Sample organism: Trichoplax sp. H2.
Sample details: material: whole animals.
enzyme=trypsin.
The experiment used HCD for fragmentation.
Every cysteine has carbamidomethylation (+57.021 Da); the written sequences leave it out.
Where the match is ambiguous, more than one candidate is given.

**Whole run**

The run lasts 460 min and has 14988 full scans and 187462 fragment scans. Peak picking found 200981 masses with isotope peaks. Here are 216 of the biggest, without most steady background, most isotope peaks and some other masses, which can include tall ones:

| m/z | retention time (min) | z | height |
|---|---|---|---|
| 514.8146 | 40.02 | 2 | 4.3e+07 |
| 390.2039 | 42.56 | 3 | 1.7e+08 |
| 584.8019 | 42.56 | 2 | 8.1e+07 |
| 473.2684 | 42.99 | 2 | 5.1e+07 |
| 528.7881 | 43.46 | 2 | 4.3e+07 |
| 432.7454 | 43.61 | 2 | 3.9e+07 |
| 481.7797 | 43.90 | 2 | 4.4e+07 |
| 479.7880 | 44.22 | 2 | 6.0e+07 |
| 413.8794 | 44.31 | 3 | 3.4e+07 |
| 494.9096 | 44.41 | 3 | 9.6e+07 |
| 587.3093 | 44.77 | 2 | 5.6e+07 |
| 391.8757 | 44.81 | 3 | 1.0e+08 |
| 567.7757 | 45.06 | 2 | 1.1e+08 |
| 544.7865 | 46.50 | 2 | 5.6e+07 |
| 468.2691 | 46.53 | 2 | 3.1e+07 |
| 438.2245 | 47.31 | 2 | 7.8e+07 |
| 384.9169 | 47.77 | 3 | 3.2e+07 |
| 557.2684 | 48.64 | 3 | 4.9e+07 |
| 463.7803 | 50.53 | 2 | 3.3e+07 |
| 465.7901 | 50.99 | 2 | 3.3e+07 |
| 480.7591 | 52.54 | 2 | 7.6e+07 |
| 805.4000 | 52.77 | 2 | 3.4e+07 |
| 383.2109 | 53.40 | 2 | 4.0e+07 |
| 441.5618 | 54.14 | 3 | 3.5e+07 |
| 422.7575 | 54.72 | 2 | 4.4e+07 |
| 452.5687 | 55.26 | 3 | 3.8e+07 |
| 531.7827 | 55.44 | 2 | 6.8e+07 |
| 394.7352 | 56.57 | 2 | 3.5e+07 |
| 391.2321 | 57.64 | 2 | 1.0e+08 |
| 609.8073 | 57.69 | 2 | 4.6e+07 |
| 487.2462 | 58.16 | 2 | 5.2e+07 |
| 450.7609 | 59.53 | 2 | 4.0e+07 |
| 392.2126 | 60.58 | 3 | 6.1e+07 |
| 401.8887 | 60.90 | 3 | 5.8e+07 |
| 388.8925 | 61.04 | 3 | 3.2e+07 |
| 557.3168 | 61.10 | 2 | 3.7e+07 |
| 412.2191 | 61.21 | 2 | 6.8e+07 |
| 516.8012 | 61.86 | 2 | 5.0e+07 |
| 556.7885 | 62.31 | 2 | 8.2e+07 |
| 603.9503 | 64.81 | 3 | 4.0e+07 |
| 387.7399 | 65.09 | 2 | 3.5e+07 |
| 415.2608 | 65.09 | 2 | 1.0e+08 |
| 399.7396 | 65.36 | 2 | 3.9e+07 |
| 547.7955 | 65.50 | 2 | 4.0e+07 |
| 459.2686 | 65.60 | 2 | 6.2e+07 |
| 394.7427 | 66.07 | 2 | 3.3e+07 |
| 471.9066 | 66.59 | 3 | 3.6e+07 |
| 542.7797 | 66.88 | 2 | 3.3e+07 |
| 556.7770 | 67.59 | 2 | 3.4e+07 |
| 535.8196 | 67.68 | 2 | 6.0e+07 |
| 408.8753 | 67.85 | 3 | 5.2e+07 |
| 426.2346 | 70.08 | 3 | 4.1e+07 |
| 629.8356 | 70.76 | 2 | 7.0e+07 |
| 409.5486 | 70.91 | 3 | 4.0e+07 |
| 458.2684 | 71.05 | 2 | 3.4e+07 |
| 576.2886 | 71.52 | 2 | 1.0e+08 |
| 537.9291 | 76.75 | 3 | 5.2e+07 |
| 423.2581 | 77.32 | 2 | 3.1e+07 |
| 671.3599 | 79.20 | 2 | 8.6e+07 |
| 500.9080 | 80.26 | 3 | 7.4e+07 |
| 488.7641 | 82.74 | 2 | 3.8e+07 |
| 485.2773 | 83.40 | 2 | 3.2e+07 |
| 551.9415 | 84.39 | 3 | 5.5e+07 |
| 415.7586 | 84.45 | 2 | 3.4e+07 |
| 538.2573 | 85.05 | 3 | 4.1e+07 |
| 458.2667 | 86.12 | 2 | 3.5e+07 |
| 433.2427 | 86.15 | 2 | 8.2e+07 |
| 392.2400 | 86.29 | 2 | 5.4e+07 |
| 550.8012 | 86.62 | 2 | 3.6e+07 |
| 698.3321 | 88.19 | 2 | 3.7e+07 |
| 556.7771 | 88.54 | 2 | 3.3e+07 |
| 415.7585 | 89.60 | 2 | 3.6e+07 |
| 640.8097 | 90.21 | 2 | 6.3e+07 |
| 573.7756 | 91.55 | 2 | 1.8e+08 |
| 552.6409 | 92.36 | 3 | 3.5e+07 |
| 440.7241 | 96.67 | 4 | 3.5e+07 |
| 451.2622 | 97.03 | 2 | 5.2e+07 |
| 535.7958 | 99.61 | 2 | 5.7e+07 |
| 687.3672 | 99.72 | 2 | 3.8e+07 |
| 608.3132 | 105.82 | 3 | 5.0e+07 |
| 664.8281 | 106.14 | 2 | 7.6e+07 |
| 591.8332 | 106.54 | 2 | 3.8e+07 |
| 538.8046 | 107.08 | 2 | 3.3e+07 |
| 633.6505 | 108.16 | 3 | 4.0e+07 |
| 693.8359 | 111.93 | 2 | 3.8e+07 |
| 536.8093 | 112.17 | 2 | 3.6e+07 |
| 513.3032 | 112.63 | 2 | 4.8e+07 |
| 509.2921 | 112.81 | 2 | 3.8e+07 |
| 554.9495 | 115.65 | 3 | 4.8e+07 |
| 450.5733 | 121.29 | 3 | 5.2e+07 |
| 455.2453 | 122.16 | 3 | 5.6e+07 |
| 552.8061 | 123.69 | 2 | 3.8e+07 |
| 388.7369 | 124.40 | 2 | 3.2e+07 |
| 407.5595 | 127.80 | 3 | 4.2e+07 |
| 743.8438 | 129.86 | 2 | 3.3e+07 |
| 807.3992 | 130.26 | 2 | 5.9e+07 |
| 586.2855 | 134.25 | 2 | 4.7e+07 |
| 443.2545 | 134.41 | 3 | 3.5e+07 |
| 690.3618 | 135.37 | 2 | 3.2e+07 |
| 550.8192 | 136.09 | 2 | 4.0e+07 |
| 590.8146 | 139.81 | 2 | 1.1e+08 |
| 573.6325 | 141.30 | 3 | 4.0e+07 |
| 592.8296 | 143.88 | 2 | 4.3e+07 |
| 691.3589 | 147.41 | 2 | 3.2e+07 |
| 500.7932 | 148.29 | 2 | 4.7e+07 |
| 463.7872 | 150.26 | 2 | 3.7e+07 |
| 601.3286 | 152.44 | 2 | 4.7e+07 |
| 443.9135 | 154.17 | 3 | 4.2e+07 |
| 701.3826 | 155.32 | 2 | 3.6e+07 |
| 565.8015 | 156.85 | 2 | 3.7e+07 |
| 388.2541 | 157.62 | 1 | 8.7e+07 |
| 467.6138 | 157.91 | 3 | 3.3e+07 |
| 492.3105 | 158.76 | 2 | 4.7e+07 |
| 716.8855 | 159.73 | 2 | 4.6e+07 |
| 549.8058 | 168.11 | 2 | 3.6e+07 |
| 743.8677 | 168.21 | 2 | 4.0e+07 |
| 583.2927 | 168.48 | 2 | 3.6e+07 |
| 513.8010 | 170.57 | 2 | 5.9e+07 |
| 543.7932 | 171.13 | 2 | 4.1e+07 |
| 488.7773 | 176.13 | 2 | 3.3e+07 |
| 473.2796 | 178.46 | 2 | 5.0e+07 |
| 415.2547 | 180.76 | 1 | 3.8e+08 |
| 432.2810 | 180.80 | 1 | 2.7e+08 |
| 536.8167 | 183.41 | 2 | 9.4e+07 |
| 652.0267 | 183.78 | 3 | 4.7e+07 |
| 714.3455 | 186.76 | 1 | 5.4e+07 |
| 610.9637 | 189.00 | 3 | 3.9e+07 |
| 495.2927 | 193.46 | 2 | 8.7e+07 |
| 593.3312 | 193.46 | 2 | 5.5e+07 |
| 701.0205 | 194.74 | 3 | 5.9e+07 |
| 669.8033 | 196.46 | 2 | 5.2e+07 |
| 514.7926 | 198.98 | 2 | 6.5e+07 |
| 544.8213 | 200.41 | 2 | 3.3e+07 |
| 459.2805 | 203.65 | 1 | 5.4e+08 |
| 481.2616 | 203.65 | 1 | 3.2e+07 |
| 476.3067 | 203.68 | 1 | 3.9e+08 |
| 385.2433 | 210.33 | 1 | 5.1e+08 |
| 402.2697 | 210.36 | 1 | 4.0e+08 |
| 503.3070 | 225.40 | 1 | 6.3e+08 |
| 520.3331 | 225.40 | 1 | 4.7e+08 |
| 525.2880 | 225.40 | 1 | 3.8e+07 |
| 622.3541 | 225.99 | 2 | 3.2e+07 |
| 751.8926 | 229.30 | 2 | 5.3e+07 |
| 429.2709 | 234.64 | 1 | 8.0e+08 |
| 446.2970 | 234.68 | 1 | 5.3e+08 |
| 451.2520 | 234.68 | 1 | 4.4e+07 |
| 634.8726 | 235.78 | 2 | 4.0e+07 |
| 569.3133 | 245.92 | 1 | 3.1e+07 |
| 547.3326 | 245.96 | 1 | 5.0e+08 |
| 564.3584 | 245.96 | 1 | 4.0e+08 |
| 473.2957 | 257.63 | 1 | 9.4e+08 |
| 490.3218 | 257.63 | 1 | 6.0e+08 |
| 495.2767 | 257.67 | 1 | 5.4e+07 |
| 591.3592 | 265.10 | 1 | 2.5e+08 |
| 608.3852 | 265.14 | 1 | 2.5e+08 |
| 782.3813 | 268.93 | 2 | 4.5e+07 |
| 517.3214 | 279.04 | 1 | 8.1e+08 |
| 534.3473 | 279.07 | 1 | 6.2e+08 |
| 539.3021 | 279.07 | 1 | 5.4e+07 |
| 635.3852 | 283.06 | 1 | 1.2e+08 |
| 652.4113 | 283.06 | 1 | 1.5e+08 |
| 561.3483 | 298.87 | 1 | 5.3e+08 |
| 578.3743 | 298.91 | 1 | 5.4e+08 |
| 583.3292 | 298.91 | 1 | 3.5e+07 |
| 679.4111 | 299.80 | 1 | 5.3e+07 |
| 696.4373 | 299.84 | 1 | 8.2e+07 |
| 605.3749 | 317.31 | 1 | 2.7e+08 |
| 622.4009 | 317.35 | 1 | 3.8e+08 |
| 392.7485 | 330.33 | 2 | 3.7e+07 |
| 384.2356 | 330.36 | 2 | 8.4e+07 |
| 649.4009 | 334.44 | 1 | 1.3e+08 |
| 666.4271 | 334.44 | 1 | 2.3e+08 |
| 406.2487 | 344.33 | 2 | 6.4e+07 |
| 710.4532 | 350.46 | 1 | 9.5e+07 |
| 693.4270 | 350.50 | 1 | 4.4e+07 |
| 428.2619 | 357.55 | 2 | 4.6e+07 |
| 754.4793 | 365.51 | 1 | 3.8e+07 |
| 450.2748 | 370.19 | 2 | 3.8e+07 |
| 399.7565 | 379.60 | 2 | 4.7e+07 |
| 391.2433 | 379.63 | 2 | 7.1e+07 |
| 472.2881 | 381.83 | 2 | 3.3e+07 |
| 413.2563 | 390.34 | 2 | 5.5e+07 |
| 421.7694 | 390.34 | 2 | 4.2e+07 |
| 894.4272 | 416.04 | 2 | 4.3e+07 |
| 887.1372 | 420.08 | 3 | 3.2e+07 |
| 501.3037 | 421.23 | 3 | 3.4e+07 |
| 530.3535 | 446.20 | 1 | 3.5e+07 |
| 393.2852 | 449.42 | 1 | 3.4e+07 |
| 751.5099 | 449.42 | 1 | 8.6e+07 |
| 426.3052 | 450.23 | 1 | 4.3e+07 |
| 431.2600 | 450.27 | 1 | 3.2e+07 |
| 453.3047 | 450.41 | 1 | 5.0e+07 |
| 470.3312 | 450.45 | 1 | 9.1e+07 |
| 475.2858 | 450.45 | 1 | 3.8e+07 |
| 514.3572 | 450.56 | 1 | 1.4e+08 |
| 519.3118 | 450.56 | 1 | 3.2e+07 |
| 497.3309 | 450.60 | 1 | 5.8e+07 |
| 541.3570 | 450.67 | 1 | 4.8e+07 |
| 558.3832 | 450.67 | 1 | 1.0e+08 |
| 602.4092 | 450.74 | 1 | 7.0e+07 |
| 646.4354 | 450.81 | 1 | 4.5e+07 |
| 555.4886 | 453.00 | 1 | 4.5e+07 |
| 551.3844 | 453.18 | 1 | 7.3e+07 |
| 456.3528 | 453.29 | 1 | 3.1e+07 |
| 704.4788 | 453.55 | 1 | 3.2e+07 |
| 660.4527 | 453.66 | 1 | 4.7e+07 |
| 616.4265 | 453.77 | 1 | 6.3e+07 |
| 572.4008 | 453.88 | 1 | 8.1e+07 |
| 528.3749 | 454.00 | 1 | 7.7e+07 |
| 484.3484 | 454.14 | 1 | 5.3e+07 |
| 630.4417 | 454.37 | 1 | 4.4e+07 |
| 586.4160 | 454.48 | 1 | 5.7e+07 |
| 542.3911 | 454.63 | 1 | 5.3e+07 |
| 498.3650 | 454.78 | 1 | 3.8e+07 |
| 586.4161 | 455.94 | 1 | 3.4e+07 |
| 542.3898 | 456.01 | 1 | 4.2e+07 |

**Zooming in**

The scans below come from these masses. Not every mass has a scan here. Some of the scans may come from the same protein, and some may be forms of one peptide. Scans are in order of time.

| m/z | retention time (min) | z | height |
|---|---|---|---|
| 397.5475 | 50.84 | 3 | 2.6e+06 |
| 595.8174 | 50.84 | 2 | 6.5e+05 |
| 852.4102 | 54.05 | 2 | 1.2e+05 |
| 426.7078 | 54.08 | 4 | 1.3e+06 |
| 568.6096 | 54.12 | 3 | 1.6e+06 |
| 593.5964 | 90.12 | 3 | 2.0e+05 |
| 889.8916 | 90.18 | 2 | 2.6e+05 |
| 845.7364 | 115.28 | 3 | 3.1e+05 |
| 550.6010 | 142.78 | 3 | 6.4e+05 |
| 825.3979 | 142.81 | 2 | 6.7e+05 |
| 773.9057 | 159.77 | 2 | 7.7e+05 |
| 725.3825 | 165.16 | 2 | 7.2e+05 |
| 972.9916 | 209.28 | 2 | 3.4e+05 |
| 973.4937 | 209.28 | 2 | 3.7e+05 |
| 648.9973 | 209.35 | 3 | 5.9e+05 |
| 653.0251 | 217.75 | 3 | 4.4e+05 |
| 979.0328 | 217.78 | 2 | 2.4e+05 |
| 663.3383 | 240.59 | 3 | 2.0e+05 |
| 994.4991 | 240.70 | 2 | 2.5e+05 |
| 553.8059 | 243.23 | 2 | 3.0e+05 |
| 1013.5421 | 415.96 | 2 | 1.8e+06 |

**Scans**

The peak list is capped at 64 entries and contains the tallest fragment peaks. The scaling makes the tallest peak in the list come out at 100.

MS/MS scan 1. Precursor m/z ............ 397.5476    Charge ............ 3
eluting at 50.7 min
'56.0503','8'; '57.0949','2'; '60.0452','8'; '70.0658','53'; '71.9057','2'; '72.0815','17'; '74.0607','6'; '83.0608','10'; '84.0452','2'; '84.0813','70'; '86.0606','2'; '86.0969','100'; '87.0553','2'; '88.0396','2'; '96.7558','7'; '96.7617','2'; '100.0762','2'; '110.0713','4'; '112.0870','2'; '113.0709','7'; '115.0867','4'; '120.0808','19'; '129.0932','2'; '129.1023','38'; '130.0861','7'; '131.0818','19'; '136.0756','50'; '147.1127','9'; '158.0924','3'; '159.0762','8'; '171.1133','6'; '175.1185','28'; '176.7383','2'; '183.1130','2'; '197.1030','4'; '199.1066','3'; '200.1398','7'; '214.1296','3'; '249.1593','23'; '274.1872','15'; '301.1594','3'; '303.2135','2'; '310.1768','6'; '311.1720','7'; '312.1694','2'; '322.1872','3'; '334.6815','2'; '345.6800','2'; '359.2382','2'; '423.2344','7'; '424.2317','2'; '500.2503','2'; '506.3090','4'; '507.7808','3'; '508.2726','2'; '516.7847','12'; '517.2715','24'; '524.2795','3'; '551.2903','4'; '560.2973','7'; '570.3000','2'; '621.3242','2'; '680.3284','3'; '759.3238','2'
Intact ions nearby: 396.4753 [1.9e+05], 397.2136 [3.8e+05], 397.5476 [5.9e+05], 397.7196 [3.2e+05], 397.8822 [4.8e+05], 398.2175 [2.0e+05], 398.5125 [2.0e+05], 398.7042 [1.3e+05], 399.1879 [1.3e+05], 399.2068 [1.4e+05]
Fragment ions:
175.1185 y1
322.1872 y2
423.2344 y3
524.2795 y4
311.1720 y5++
516.7847 y9++
560.2973 y10++
159.0762 b2
570.3000 b6
158.0924 y1-NH3
507.7808 y9-H2O++
508.2726 y9-NH3++
551.2903 y10-H2O++
500.2503 b10-NH3++
131.0818 a2
301.1594 int SGR
60.0452 imm. S
70.0658 imm. P
74.0607 imm. T
112.0870 imm. R-NH3
120.0808 imm. F
Match: ASGRPTPTTFR
Confidence: very high

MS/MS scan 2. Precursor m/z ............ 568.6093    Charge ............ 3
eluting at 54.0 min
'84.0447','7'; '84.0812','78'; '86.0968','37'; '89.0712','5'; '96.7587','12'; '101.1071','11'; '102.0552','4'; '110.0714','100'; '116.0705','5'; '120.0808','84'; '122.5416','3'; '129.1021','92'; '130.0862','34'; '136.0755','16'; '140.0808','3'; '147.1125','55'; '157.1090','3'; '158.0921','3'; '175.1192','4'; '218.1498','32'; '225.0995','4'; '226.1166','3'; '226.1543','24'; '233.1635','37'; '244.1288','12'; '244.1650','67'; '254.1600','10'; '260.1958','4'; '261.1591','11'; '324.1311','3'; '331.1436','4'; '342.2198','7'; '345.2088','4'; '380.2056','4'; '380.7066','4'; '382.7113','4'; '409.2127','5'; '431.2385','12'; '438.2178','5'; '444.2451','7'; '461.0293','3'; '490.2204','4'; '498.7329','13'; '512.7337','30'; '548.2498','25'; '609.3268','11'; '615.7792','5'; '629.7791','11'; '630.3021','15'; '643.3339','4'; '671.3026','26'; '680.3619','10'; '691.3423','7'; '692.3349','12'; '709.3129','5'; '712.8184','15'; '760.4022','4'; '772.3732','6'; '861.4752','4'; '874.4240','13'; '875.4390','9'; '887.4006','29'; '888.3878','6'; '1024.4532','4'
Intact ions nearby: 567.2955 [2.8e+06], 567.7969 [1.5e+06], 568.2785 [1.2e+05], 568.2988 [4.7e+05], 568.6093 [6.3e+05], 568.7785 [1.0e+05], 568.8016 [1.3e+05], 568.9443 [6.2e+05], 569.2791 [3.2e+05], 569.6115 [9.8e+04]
Fragment ions:
147.1125 y1
244.1650 y2
345.2088 y3
609.3268 y5
680.3619 y6
409.2127 y7++
254.1600 b2
643.3339 b5
772.3732 b6
887.4006 b7
1024.4532 b8
512.7337 b8++
548.2498 b9++
629.7791 b10++
129.1021 y1-H2O
130.0862 y1-NH3
226.1543 y2-H2O
671.3026 b11-H2O++
226.1166 int PQ
324.1311 int DHA
84.0447 imm. E-H2O
84.0812 imm. K-NH3
101.1071 imm. K
102.0552 imm. E
110.0714 imm. H
120.0808 imm. F
136.0755 imm. Y
Match: RPQNFEDHAYTTPK
Confidence: very high

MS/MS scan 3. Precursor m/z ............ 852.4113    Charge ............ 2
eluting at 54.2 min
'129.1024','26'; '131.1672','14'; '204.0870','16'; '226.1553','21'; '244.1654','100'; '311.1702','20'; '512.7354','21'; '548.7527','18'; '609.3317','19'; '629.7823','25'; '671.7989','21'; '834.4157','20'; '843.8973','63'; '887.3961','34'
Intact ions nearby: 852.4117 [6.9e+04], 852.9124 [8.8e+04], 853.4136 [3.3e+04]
Same neutral mass as scan 2, at another charge and at about the same time. Recurring here: that scan's b7, b8++, b10++, y2 and y5.
Fragment ions:
244.1654 y2
609.3317 y5
887.3961 b7
512.7354 b8++
629.7823 b10++
129.1024 y1-H2O
226.1553 y2-H2O
671.7989 b11-NH3++
843.8973 p-NH3++
Match: RPQNFEDHAYTTPK
Confidence: high

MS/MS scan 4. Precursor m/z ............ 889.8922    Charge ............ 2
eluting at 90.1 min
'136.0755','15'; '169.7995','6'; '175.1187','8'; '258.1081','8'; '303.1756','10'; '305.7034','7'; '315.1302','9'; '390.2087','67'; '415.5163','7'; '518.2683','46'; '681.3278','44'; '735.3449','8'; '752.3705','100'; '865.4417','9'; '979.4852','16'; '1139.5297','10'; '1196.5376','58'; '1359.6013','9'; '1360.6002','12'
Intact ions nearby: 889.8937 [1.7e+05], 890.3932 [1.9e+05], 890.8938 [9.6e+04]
Fragment ions:
175.1187 y1
303.1756 y2
390.2087 y3
518.2683 y4
681.3278 y5
752.3705 y6
865.4417 y7
979.4852 y8
1139.5297 y9
1196.5376 y10
1359.6013 y11
735.3449 y6-NH3
258.1081 b3-H2O
315.1302 b4-H2O
136.0755 imm. Y
1360.6002 y11 isotope
Match: SSTGSYGCNIAYQSQR
Confidence: very high

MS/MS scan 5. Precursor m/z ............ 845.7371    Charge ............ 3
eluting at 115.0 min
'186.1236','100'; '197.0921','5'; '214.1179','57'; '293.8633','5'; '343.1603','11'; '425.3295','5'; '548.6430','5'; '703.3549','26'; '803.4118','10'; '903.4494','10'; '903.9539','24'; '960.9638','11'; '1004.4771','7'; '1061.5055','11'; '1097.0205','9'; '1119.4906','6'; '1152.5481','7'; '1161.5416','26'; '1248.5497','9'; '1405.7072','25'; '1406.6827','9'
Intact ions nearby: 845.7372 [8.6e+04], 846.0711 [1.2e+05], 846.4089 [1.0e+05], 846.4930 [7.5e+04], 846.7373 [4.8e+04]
Fragment ions:
1405.7072 y13
703.3549 y13++
803.4118 y15++
903.4494 y17++
960.9638 y18++
1004.4771 y19++
1061.5055 y20++
1097.0205 y21++
1161.5416 y22++
214.1179 b2
343.1603 b3
197.0921 b2-NH3
186.1236 a2
Match: NVEANSDAESLPSPTRPSSQYSAK
Confidence: high

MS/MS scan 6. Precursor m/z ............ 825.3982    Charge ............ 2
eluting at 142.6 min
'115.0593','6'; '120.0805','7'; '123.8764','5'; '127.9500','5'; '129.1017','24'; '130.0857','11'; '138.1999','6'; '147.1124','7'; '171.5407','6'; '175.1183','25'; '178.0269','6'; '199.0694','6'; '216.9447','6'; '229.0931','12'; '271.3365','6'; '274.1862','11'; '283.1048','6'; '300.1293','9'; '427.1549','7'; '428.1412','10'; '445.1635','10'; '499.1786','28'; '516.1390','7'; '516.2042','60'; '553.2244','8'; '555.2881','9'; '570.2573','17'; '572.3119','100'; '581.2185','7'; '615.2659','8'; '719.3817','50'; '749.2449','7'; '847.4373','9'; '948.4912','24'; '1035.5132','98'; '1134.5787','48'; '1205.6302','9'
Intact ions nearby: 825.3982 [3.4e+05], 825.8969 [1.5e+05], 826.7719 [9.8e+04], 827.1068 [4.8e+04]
Fragment ions:
175.1183 y1
274.1862 y2
572.3119 y5
719.3817 y6
847.4373 y7
948.4912 y8
1035.5132 y9
1134.5787 y10
1205.6302 y11
445.1635 b4
516.2042 b5
615.2659 b6
555.2881 y5-NH3
199.0694 b2-H2O
427.1549 b4-H2O
428.1412 b4-NH3
499.1786 b5-NH3
229.0931 int NN
300.1293 int NNA
120.0805 imm. F
Match: DTNNAVSTQFPSNVR
Confidence: very high

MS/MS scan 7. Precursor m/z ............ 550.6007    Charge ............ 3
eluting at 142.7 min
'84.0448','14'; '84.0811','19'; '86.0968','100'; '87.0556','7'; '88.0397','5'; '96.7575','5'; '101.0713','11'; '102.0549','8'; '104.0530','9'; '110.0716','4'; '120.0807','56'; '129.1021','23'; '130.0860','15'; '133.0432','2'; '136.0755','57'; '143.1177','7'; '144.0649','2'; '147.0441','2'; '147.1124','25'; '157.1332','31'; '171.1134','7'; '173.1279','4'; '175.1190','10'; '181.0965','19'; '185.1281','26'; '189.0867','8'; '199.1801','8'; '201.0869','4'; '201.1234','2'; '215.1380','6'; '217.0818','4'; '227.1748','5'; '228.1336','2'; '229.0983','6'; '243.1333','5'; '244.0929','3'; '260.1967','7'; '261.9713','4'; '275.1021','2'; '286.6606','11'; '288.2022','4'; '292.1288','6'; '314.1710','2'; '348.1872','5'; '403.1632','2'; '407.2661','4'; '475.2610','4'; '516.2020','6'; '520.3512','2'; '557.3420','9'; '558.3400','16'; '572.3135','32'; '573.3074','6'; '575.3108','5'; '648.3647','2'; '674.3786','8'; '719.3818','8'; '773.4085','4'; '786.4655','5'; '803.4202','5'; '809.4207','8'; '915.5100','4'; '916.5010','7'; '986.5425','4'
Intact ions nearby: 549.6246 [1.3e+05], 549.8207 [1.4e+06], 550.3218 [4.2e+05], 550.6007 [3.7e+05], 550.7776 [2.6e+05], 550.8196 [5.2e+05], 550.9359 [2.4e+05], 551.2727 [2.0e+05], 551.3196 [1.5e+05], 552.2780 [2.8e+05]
The same neutral mass as scan 6, at another charge and at about the same time. Shared peaks include that scan's b5, y1, y5 and y6.
Fragment ions:
175.1190 y1
475.2610 y4
572.3135 y5
286.6606 y5++
719.3818 y6
217.0818 b2
516.2020 b5
88.0397 a1
189.0867 a2
84.0448 imm. Q-NH3
87.0556 imm. N
101.0713 imm. Q
120.0807 imm. F
Match: DTNNAVSTQFPSNVR
Confidence: high

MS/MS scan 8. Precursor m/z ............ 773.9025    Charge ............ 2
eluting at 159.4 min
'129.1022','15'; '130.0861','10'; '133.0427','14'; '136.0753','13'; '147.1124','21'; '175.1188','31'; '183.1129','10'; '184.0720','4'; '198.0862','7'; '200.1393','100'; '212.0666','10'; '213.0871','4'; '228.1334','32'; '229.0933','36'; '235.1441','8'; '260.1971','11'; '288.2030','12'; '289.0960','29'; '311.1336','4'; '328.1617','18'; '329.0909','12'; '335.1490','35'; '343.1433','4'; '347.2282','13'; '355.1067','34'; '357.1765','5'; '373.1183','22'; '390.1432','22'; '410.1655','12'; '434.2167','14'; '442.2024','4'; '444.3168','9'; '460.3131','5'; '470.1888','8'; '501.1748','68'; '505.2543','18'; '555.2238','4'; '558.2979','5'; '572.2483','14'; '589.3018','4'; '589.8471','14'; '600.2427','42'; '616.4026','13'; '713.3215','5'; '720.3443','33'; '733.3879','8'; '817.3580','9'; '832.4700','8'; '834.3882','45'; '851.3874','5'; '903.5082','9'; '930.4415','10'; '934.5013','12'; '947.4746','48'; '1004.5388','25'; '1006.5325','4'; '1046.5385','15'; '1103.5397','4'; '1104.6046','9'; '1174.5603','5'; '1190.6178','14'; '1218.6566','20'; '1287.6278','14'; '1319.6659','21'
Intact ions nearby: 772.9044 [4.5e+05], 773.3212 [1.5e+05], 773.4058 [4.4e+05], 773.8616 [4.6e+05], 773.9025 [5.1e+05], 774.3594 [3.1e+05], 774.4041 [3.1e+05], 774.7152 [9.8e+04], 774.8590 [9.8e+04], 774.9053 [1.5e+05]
Fragment ions:
147.1124 y1
347.2282 y3
460.3131 y4
616.4026 y6
832.4700 y8
903.5082 y9
1190.6178 y12
1319.6659 y13
228.1334 b2
357.1765 b3
129.1022 y1-H2O
130.0861 y1-NH3
558.2979 y11-H2O++
200.1393 a2
Match: NIEGETATDGVLTVK
Confidence: very high

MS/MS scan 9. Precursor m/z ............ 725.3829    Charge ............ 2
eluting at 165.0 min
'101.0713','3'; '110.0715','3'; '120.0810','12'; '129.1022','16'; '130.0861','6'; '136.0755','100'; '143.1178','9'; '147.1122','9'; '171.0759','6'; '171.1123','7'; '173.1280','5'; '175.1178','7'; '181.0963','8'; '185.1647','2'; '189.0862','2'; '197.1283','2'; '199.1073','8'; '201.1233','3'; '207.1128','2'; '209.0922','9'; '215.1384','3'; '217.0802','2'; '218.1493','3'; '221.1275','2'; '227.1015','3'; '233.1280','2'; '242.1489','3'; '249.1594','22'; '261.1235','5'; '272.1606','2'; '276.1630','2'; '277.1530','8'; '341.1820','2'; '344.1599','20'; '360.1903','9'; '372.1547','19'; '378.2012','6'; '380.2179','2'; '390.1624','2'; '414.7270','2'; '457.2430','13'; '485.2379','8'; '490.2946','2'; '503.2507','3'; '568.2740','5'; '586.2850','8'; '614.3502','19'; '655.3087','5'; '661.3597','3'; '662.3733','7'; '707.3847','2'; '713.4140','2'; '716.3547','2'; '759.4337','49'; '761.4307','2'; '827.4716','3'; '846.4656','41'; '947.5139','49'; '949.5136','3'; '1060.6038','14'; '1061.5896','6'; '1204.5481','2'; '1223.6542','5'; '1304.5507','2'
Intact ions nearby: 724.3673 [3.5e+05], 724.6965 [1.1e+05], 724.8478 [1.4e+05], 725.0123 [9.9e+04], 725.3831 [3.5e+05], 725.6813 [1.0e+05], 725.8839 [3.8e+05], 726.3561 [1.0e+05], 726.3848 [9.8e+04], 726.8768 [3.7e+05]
Fragment ions:
175.1178 y1
276.1630 y2
490.2946 y4
662.3733 y6
759.4337 y7
380.2179 y7++
846.4656 y8
947.5139 y9
1060.6038 y10
1223.6542 y11
227.1015 b2
390.1624 b3
503.2507 b4
414.7270 y8-H2O++
209.0922 b2-H2O
372.1547 b3-H2O
485.2379 b4-H2O
586.2850 b5-H2O
199.1073 a2
171.0759 int TS-H2O
189.0862 int TS
197.1283 int LT-H2O
215.1384 int LT
233.1280 int PY-CO
249.1594 int YL-CO
261.1235 int PY
277.1530 int YL
360.1903 int YLT-H2O
378.2012 int YLT
136.0755 imm. Y
Match: EPYLTSPTATITR
Confidence: very high

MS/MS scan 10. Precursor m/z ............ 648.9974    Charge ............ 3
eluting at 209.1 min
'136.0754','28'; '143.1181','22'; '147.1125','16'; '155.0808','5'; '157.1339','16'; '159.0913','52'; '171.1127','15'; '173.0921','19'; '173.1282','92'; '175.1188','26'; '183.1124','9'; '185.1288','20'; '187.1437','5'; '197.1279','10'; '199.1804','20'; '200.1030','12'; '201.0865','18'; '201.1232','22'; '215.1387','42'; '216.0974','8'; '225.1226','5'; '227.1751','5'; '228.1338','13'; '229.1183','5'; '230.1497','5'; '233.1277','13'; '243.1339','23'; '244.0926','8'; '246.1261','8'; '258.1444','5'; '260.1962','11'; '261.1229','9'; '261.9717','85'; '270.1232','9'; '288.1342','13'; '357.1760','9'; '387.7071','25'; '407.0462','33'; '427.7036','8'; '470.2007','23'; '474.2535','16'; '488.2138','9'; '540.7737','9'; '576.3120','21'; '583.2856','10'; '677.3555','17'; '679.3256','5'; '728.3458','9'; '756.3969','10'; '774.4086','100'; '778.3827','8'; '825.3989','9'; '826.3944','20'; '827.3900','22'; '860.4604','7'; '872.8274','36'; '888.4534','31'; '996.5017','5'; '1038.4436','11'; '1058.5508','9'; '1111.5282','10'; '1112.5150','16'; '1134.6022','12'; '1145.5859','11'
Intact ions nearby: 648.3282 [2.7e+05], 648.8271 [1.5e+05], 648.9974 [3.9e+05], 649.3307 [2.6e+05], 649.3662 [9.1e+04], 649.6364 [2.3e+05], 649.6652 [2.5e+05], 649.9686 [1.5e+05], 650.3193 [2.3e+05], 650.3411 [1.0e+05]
Fragment ions:
175.1188 y1
576.3120 y5
677.3555 y6
774.4086 y7
387.7071 y7++
888.4534 y8
1058.5508 y10
1145.5859 y11
201.0865 b2
488.2138 b4
756.3969 y7-H2O
470.2007 b4-H2O
583.2856 b5-H2O
173.0921 a2
258.1444 int SGI
159.0913 imm. W
Match: AEWTIAQSGINPTSNSIR
Confidence: very high

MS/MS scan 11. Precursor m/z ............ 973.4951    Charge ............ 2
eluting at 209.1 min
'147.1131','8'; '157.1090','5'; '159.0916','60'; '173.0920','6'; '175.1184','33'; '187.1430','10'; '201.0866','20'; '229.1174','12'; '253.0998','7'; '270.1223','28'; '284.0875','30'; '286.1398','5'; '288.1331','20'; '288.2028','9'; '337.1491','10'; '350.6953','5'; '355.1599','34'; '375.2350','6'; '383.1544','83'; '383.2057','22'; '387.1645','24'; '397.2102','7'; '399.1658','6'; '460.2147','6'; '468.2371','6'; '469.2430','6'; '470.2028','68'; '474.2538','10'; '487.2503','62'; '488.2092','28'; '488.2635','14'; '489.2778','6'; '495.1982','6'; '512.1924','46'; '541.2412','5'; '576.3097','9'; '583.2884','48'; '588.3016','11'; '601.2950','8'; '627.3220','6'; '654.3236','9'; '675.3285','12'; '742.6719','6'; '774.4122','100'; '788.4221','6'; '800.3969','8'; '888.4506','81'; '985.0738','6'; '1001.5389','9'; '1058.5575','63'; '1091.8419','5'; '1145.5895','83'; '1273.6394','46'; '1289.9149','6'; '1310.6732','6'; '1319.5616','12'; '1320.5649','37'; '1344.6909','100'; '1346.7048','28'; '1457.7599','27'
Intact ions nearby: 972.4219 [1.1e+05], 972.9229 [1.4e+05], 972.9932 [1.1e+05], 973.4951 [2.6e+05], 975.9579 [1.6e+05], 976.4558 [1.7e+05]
Fragment ions:
175.1184 y1
288.2028 y2
375.2350 y3
489.2778 y4
576.3097 y5
774.4122 y7
888.4506 y8
1001.5389 y9
1058.5575 y10
1145.5895 y11
1273.6394 y12
1344.6909 y13
1457.7599 y14
201.0866 b2
387.1645 b3
488.2092 b4
601.2950 b5
800.3969 b7
157.1090 y1-H2O
470.2028 b4-H2O
583.2884 b5-H2O
654.3236 b6-H2O
173.0920 a2
460.2147 a4
270.1223 int WT-H2O
286.1398 int PTS
288.1331 int WT
159.0916 imm. W
Match: AEWTIAQSGINPTSNSIR with an M+1 precursor
Confidence: very high

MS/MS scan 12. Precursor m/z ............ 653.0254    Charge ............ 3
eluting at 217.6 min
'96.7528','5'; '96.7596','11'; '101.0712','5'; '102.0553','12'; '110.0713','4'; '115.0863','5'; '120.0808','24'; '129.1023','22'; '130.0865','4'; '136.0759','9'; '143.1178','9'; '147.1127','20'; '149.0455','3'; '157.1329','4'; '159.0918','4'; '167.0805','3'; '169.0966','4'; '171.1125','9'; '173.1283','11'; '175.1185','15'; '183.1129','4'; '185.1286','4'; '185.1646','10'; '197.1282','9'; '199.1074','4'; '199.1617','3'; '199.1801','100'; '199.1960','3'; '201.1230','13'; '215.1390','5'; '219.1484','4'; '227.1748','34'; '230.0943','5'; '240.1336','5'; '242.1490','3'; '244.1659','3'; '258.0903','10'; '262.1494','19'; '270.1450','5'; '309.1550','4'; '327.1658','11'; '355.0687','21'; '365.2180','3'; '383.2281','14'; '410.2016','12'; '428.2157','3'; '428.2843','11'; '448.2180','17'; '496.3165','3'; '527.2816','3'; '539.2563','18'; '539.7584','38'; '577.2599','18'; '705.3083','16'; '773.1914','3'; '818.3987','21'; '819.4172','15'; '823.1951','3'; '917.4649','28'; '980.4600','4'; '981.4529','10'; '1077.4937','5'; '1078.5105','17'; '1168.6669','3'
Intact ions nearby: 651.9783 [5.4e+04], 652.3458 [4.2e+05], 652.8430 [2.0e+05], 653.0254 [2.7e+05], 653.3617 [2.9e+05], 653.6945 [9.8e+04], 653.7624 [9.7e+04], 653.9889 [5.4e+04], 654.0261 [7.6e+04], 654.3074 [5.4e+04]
Fragment ions:
175.1185 y1
262.1494 y2
448.2180 y4
577.2599 y5
705.3083 y6
818.3987 y7
917.4649 y8
227.1748 b2
383.2281 b4-H2O
496.3165 b5-H2O
199.1801 a2
309.1550 int PTQ-H2O
327.1658 int PTQ
428.2157 int PTQT
527.2816 int PTQTV
101.0712 imm. Q
102.0553 imm. E
Match: IISSIPTQTVVLQEGESR
Confidence: high

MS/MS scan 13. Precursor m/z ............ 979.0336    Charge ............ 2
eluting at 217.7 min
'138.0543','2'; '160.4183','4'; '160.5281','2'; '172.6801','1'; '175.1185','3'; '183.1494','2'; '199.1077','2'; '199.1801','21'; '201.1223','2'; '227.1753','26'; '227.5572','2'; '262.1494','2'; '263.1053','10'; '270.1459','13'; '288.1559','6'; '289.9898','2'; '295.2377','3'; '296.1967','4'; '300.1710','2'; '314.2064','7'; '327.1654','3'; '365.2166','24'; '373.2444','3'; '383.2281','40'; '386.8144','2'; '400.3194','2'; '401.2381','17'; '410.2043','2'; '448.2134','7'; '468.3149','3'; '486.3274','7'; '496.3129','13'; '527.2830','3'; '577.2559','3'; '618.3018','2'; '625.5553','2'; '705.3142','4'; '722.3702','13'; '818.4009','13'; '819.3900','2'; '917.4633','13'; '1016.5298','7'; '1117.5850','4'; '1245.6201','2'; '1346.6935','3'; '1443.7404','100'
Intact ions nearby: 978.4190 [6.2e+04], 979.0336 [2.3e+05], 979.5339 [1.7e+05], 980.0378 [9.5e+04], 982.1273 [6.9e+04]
The same neutral mass as scan 12, in a different charge state and at about the same time. Recurring here: that scan's b2, y1, y2, y4, y5, y6, y7 and y8.
Fragment ions:
175.1185 y1
262.1494 y2
448.2134 y4
577.2559 y5
705.3142 y6
818.4009 y7
917.4633 y8
1016.5298 y9
1117.5850 y10
1245.6201 y11
1346.6935 y12
1443.7404 y13
722.3702 y13++
227.1753 b2
314.2064 b3
401.2381 b4
296.1967 b3-H2O
383.2281 b4-H2O
496.3129 b5-H2O
199.1801 a2
373.2444 a4
199.1077 int PT
201.1223 int IS
270.1459 int ISS-H2O
288.1559 int ISS
327.1654 int PTQ
527.2830 int PTQTV
Match: IISSIPTQTVVLQEGESR
Confidence: very high

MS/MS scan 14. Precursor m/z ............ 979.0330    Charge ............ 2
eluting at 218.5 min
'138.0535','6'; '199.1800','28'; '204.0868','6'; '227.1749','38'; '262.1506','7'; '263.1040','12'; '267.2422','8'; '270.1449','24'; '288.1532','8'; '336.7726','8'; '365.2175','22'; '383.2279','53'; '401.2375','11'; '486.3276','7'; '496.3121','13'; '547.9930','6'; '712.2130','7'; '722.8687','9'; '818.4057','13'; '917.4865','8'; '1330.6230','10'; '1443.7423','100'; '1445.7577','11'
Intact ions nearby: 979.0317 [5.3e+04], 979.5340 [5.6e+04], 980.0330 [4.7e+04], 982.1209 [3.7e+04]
Same precursor as scan 13. Recurring here: that scan's b2, b4, y2, y7 and y13.
Fragment ions:
262.1506 y2
818.4057 y7
1443.7423 y13
227.1749 b2
401.2375 b4
383.2279 b4-H2O
496.3121 b5-H2O
199.1800 a2
270.1449 int ISS-H2O
288.1532 int ISS
Match: IISSIPTQTVVLQEGESR
Confidence: high

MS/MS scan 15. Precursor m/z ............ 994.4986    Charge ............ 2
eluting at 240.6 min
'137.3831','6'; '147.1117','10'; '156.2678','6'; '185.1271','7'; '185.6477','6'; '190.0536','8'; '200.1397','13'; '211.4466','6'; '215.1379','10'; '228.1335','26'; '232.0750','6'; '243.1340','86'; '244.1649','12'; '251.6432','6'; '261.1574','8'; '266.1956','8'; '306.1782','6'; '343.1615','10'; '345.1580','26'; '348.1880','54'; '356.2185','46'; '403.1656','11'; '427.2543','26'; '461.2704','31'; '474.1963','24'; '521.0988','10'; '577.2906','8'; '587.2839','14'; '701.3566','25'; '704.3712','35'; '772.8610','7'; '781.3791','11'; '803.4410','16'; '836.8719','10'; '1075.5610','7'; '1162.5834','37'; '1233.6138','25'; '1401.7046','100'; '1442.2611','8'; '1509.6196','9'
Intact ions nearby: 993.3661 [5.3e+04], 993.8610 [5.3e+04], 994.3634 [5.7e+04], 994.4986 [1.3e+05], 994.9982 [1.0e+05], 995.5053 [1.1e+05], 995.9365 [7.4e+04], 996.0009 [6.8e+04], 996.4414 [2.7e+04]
Fragment ions:
147.1117 y1
261.1574 y2
348.1880 y3
461.2704 y4
704.3712 y6
803.4410 y7
1075.5610 y10
1162.5834 y11
1233.6138 y12
1401.7046 y14
701.3566 y14++
781.3791 y15++
243.1340 b2
356.2185 b3
427.2543 b4
587.2839 b5
772.8610 y15-NH3++
215.1379 a2
185.1271 int IA
228.1335 int AVG
232.0750 int AC
345.1580 int IAC
Match: LEIACPAASSNAVGWISNK
Confidence: very high

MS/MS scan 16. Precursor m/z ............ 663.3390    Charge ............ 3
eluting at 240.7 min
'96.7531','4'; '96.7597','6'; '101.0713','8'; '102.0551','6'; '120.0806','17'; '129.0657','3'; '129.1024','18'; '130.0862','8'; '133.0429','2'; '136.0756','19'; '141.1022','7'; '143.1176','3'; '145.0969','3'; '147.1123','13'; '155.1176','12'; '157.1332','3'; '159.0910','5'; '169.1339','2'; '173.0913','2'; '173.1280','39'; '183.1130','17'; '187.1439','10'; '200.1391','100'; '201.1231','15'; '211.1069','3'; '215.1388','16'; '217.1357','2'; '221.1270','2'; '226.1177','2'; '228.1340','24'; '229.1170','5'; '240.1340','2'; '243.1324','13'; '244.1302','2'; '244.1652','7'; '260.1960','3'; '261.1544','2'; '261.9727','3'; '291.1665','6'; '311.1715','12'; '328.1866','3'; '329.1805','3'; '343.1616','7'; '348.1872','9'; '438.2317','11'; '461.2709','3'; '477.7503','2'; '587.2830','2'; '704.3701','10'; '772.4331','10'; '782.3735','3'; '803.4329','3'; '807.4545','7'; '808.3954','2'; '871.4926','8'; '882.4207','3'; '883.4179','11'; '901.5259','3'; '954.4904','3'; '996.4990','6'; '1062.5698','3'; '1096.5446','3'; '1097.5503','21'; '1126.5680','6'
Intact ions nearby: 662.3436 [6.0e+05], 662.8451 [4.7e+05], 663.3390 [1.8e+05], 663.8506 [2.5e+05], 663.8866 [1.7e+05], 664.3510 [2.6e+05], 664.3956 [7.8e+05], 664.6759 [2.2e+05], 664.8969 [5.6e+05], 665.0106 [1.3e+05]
The same neutral mass as scan 15, in a different charge state and at about the same time. Recurring here: scan 15's b2, b5, y1, y2, y3, y4, y6 and y7.
Fragment ions:
147.1123 y1
261.1544 y2
348.1872 y3
461.2709 y4
704.3701 y6
803.4329 y7
243.1324 b2
587.2830 b5
129.1024 y1-H2O
130.0862 y1-NH3
244.1302 y2-NH3
808.3954 b8-H2O
215.1388 a2
102.0551 imm. E
133.0429 imm. C(cam)
159.0910 imm. W
Match: LEIACPAASSNAVGWISNK
Confidence: high

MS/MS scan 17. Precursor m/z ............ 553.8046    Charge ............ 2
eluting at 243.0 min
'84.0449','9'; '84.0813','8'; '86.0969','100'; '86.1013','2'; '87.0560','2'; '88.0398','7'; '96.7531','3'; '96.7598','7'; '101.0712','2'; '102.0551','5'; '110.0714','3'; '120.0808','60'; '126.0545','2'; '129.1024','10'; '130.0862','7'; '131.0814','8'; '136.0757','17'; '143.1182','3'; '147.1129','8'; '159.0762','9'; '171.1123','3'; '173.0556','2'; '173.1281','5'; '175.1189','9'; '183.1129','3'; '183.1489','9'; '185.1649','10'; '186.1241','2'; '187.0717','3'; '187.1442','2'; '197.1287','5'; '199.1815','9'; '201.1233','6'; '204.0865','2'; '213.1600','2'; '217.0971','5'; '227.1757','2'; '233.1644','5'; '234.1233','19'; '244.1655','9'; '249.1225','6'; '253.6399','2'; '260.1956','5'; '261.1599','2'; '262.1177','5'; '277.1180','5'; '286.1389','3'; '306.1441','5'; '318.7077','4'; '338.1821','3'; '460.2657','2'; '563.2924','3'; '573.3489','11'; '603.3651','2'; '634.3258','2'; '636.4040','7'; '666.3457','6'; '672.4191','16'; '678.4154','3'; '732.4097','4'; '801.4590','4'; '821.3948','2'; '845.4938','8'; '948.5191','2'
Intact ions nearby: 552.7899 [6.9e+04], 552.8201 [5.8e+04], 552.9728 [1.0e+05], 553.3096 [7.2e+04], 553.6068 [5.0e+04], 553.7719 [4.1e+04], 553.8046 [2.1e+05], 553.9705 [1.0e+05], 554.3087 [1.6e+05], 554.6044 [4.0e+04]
Fragment ions:
175.1189 y1
460.2657 y3
573.3489 y4
672.4191 y5
801.4590 y6
948.5191 y7
159.0762 b2
306.1441 b3
131.0814 a2
185.1649 int VI-CO
213.1600 int VI
249.1225 int FE-CO
277.1180 int FE
84.0449 imm. E-H2O
86.0969 imm. L/I
102.0551 imm. E
120.0808 imm. F
Match: SAFEVIVWR
Confidence: very high

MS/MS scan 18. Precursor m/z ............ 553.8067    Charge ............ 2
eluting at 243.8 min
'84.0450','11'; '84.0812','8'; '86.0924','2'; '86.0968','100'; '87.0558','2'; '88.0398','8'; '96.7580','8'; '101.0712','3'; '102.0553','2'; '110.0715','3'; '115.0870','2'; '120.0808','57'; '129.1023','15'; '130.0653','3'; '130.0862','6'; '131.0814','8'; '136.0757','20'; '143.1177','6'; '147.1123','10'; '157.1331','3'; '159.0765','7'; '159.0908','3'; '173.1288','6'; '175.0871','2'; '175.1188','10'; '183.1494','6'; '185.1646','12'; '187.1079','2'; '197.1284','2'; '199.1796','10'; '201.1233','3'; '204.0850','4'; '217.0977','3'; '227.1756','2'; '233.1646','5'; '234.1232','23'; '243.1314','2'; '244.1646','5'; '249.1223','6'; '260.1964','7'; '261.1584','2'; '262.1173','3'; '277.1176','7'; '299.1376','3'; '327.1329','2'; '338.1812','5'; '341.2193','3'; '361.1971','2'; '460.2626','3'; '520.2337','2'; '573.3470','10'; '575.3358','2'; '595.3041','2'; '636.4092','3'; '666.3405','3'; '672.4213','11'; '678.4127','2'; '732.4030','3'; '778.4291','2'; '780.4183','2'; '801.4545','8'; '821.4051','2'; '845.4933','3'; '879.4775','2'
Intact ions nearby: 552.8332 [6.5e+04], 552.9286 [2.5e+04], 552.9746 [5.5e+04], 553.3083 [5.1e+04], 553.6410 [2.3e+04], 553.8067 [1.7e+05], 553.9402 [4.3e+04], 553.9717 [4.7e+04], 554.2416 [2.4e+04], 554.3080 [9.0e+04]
Same precursor as scan 17. The peaks in common include that scan's b2, y1, y3, y4, y5 and y6.
Fragment ions:
175.1188 y1
361.1971 y2
460.2626 y3
573.3470 y4
672.4213 y5
801.4545 y6
159.0765 b2
131.0814 a2
249.1223 int FE-CO
277.1176 int FE
84.0450 imm. E-H2O
86.0968 imm. L/I
102.0553 imm. E
120.0808 imm. F
159.0908 imm. W
Match: SAFEVIVWR
Confidence: high

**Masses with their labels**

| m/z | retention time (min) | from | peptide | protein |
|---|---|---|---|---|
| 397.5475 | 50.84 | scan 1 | ASGRPTPTTFR | Ig-like domain-containing protein (B3RTM6) |
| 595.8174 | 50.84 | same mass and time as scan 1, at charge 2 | ASGRPTPTTFR | Ig-like domain-containing protein (B3RTM6) |
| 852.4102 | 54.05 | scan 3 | RPQNFEDHAYTTPK | Ig-like domain-containing protein (B3RTM6) |
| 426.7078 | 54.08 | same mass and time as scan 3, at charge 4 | RPQNFEDHAYTTPK | Ig-like domain-containing protein (B3RTM6) |
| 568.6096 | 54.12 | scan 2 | RPQNFEDHAYTTPK | Ig-like domain-containing protein (B3RTM6) |
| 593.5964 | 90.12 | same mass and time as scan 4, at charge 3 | SSTGSYGCNIAYQSQR | Ig-like domain-containing protein (B3RTM6) |
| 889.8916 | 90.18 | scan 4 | SSTGSYGCNIAYQSQR | Ig-like domain-containing protein (B3RTM6) |
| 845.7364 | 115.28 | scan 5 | NVEANSDAESLPSPTRPSSQYSAK | Ig-like domain-containing protein (B3RTM6) |
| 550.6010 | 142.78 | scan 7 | DTNNAVSTQFPSNVR | Ig-like domain-containing protein (B3RTM6) |
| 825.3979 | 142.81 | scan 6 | DTNNAVSTQFPSNVR | Ig-like domain-containing protein (B3RTM6) |
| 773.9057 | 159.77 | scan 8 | NIEGETATDGVLTVK | Ig-like domain-containing protein (B3RTM6) |
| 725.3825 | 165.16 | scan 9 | EPYLTSPTATITR | Ig-like domain-containing protein (B3RTM6) |
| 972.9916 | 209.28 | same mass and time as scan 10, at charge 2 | AEWTIAQSGINPTSNSIR | Ig-like domain-containing protein (B3RTM6) |
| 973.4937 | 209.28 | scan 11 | AEWTIAQSGINPTSNSIR with an M+1 precursor | Ig-like domain-containing protein (B3RTM6) |
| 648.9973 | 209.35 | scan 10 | AEWTIAQSGINPTSNSIR | Ig-like domain-containing protein (B3RTM6) |
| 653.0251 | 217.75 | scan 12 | IISSIPTQTVVLQEGESR | Ig-like domain-containing protein (B3RTM6) |
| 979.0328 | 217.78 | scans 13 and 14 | IISSIPTQTVVLQEGESR | Ig-like domain-containing protein (B3RTM6) |
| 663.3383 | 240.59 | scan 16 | LEIACPAASSNAVGWISNK | Ig-like domain-containing protein (B3RTM6) |
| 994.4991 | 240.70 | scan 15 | LEIACPAASSNAVGWISNK | Ig-like domain-containing protein (B3RTM6) |
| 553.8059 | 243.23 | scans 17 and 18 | SAFEVIVWR | Ig-like domain-containing protein (B3RTM6) |
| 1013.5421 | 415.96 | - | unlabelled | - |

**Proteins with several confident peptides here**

- Scans 1, 2, 3, 4, 5, 6, 7, 8, 9, 10, 11, 12, 13, 14, 15, 16, 17 and 18: 11 peptides of Ig-like domain-containing protein (TRIADDRAFT_55979, B3RTM6, Trichoplax adhaerens). These scans cover residues 21-39, 50-64, 132-142, 304-319, 423-440, 647-661, 668-676, 710-727, 819-845 and 1089-1112 of its 1330 residues.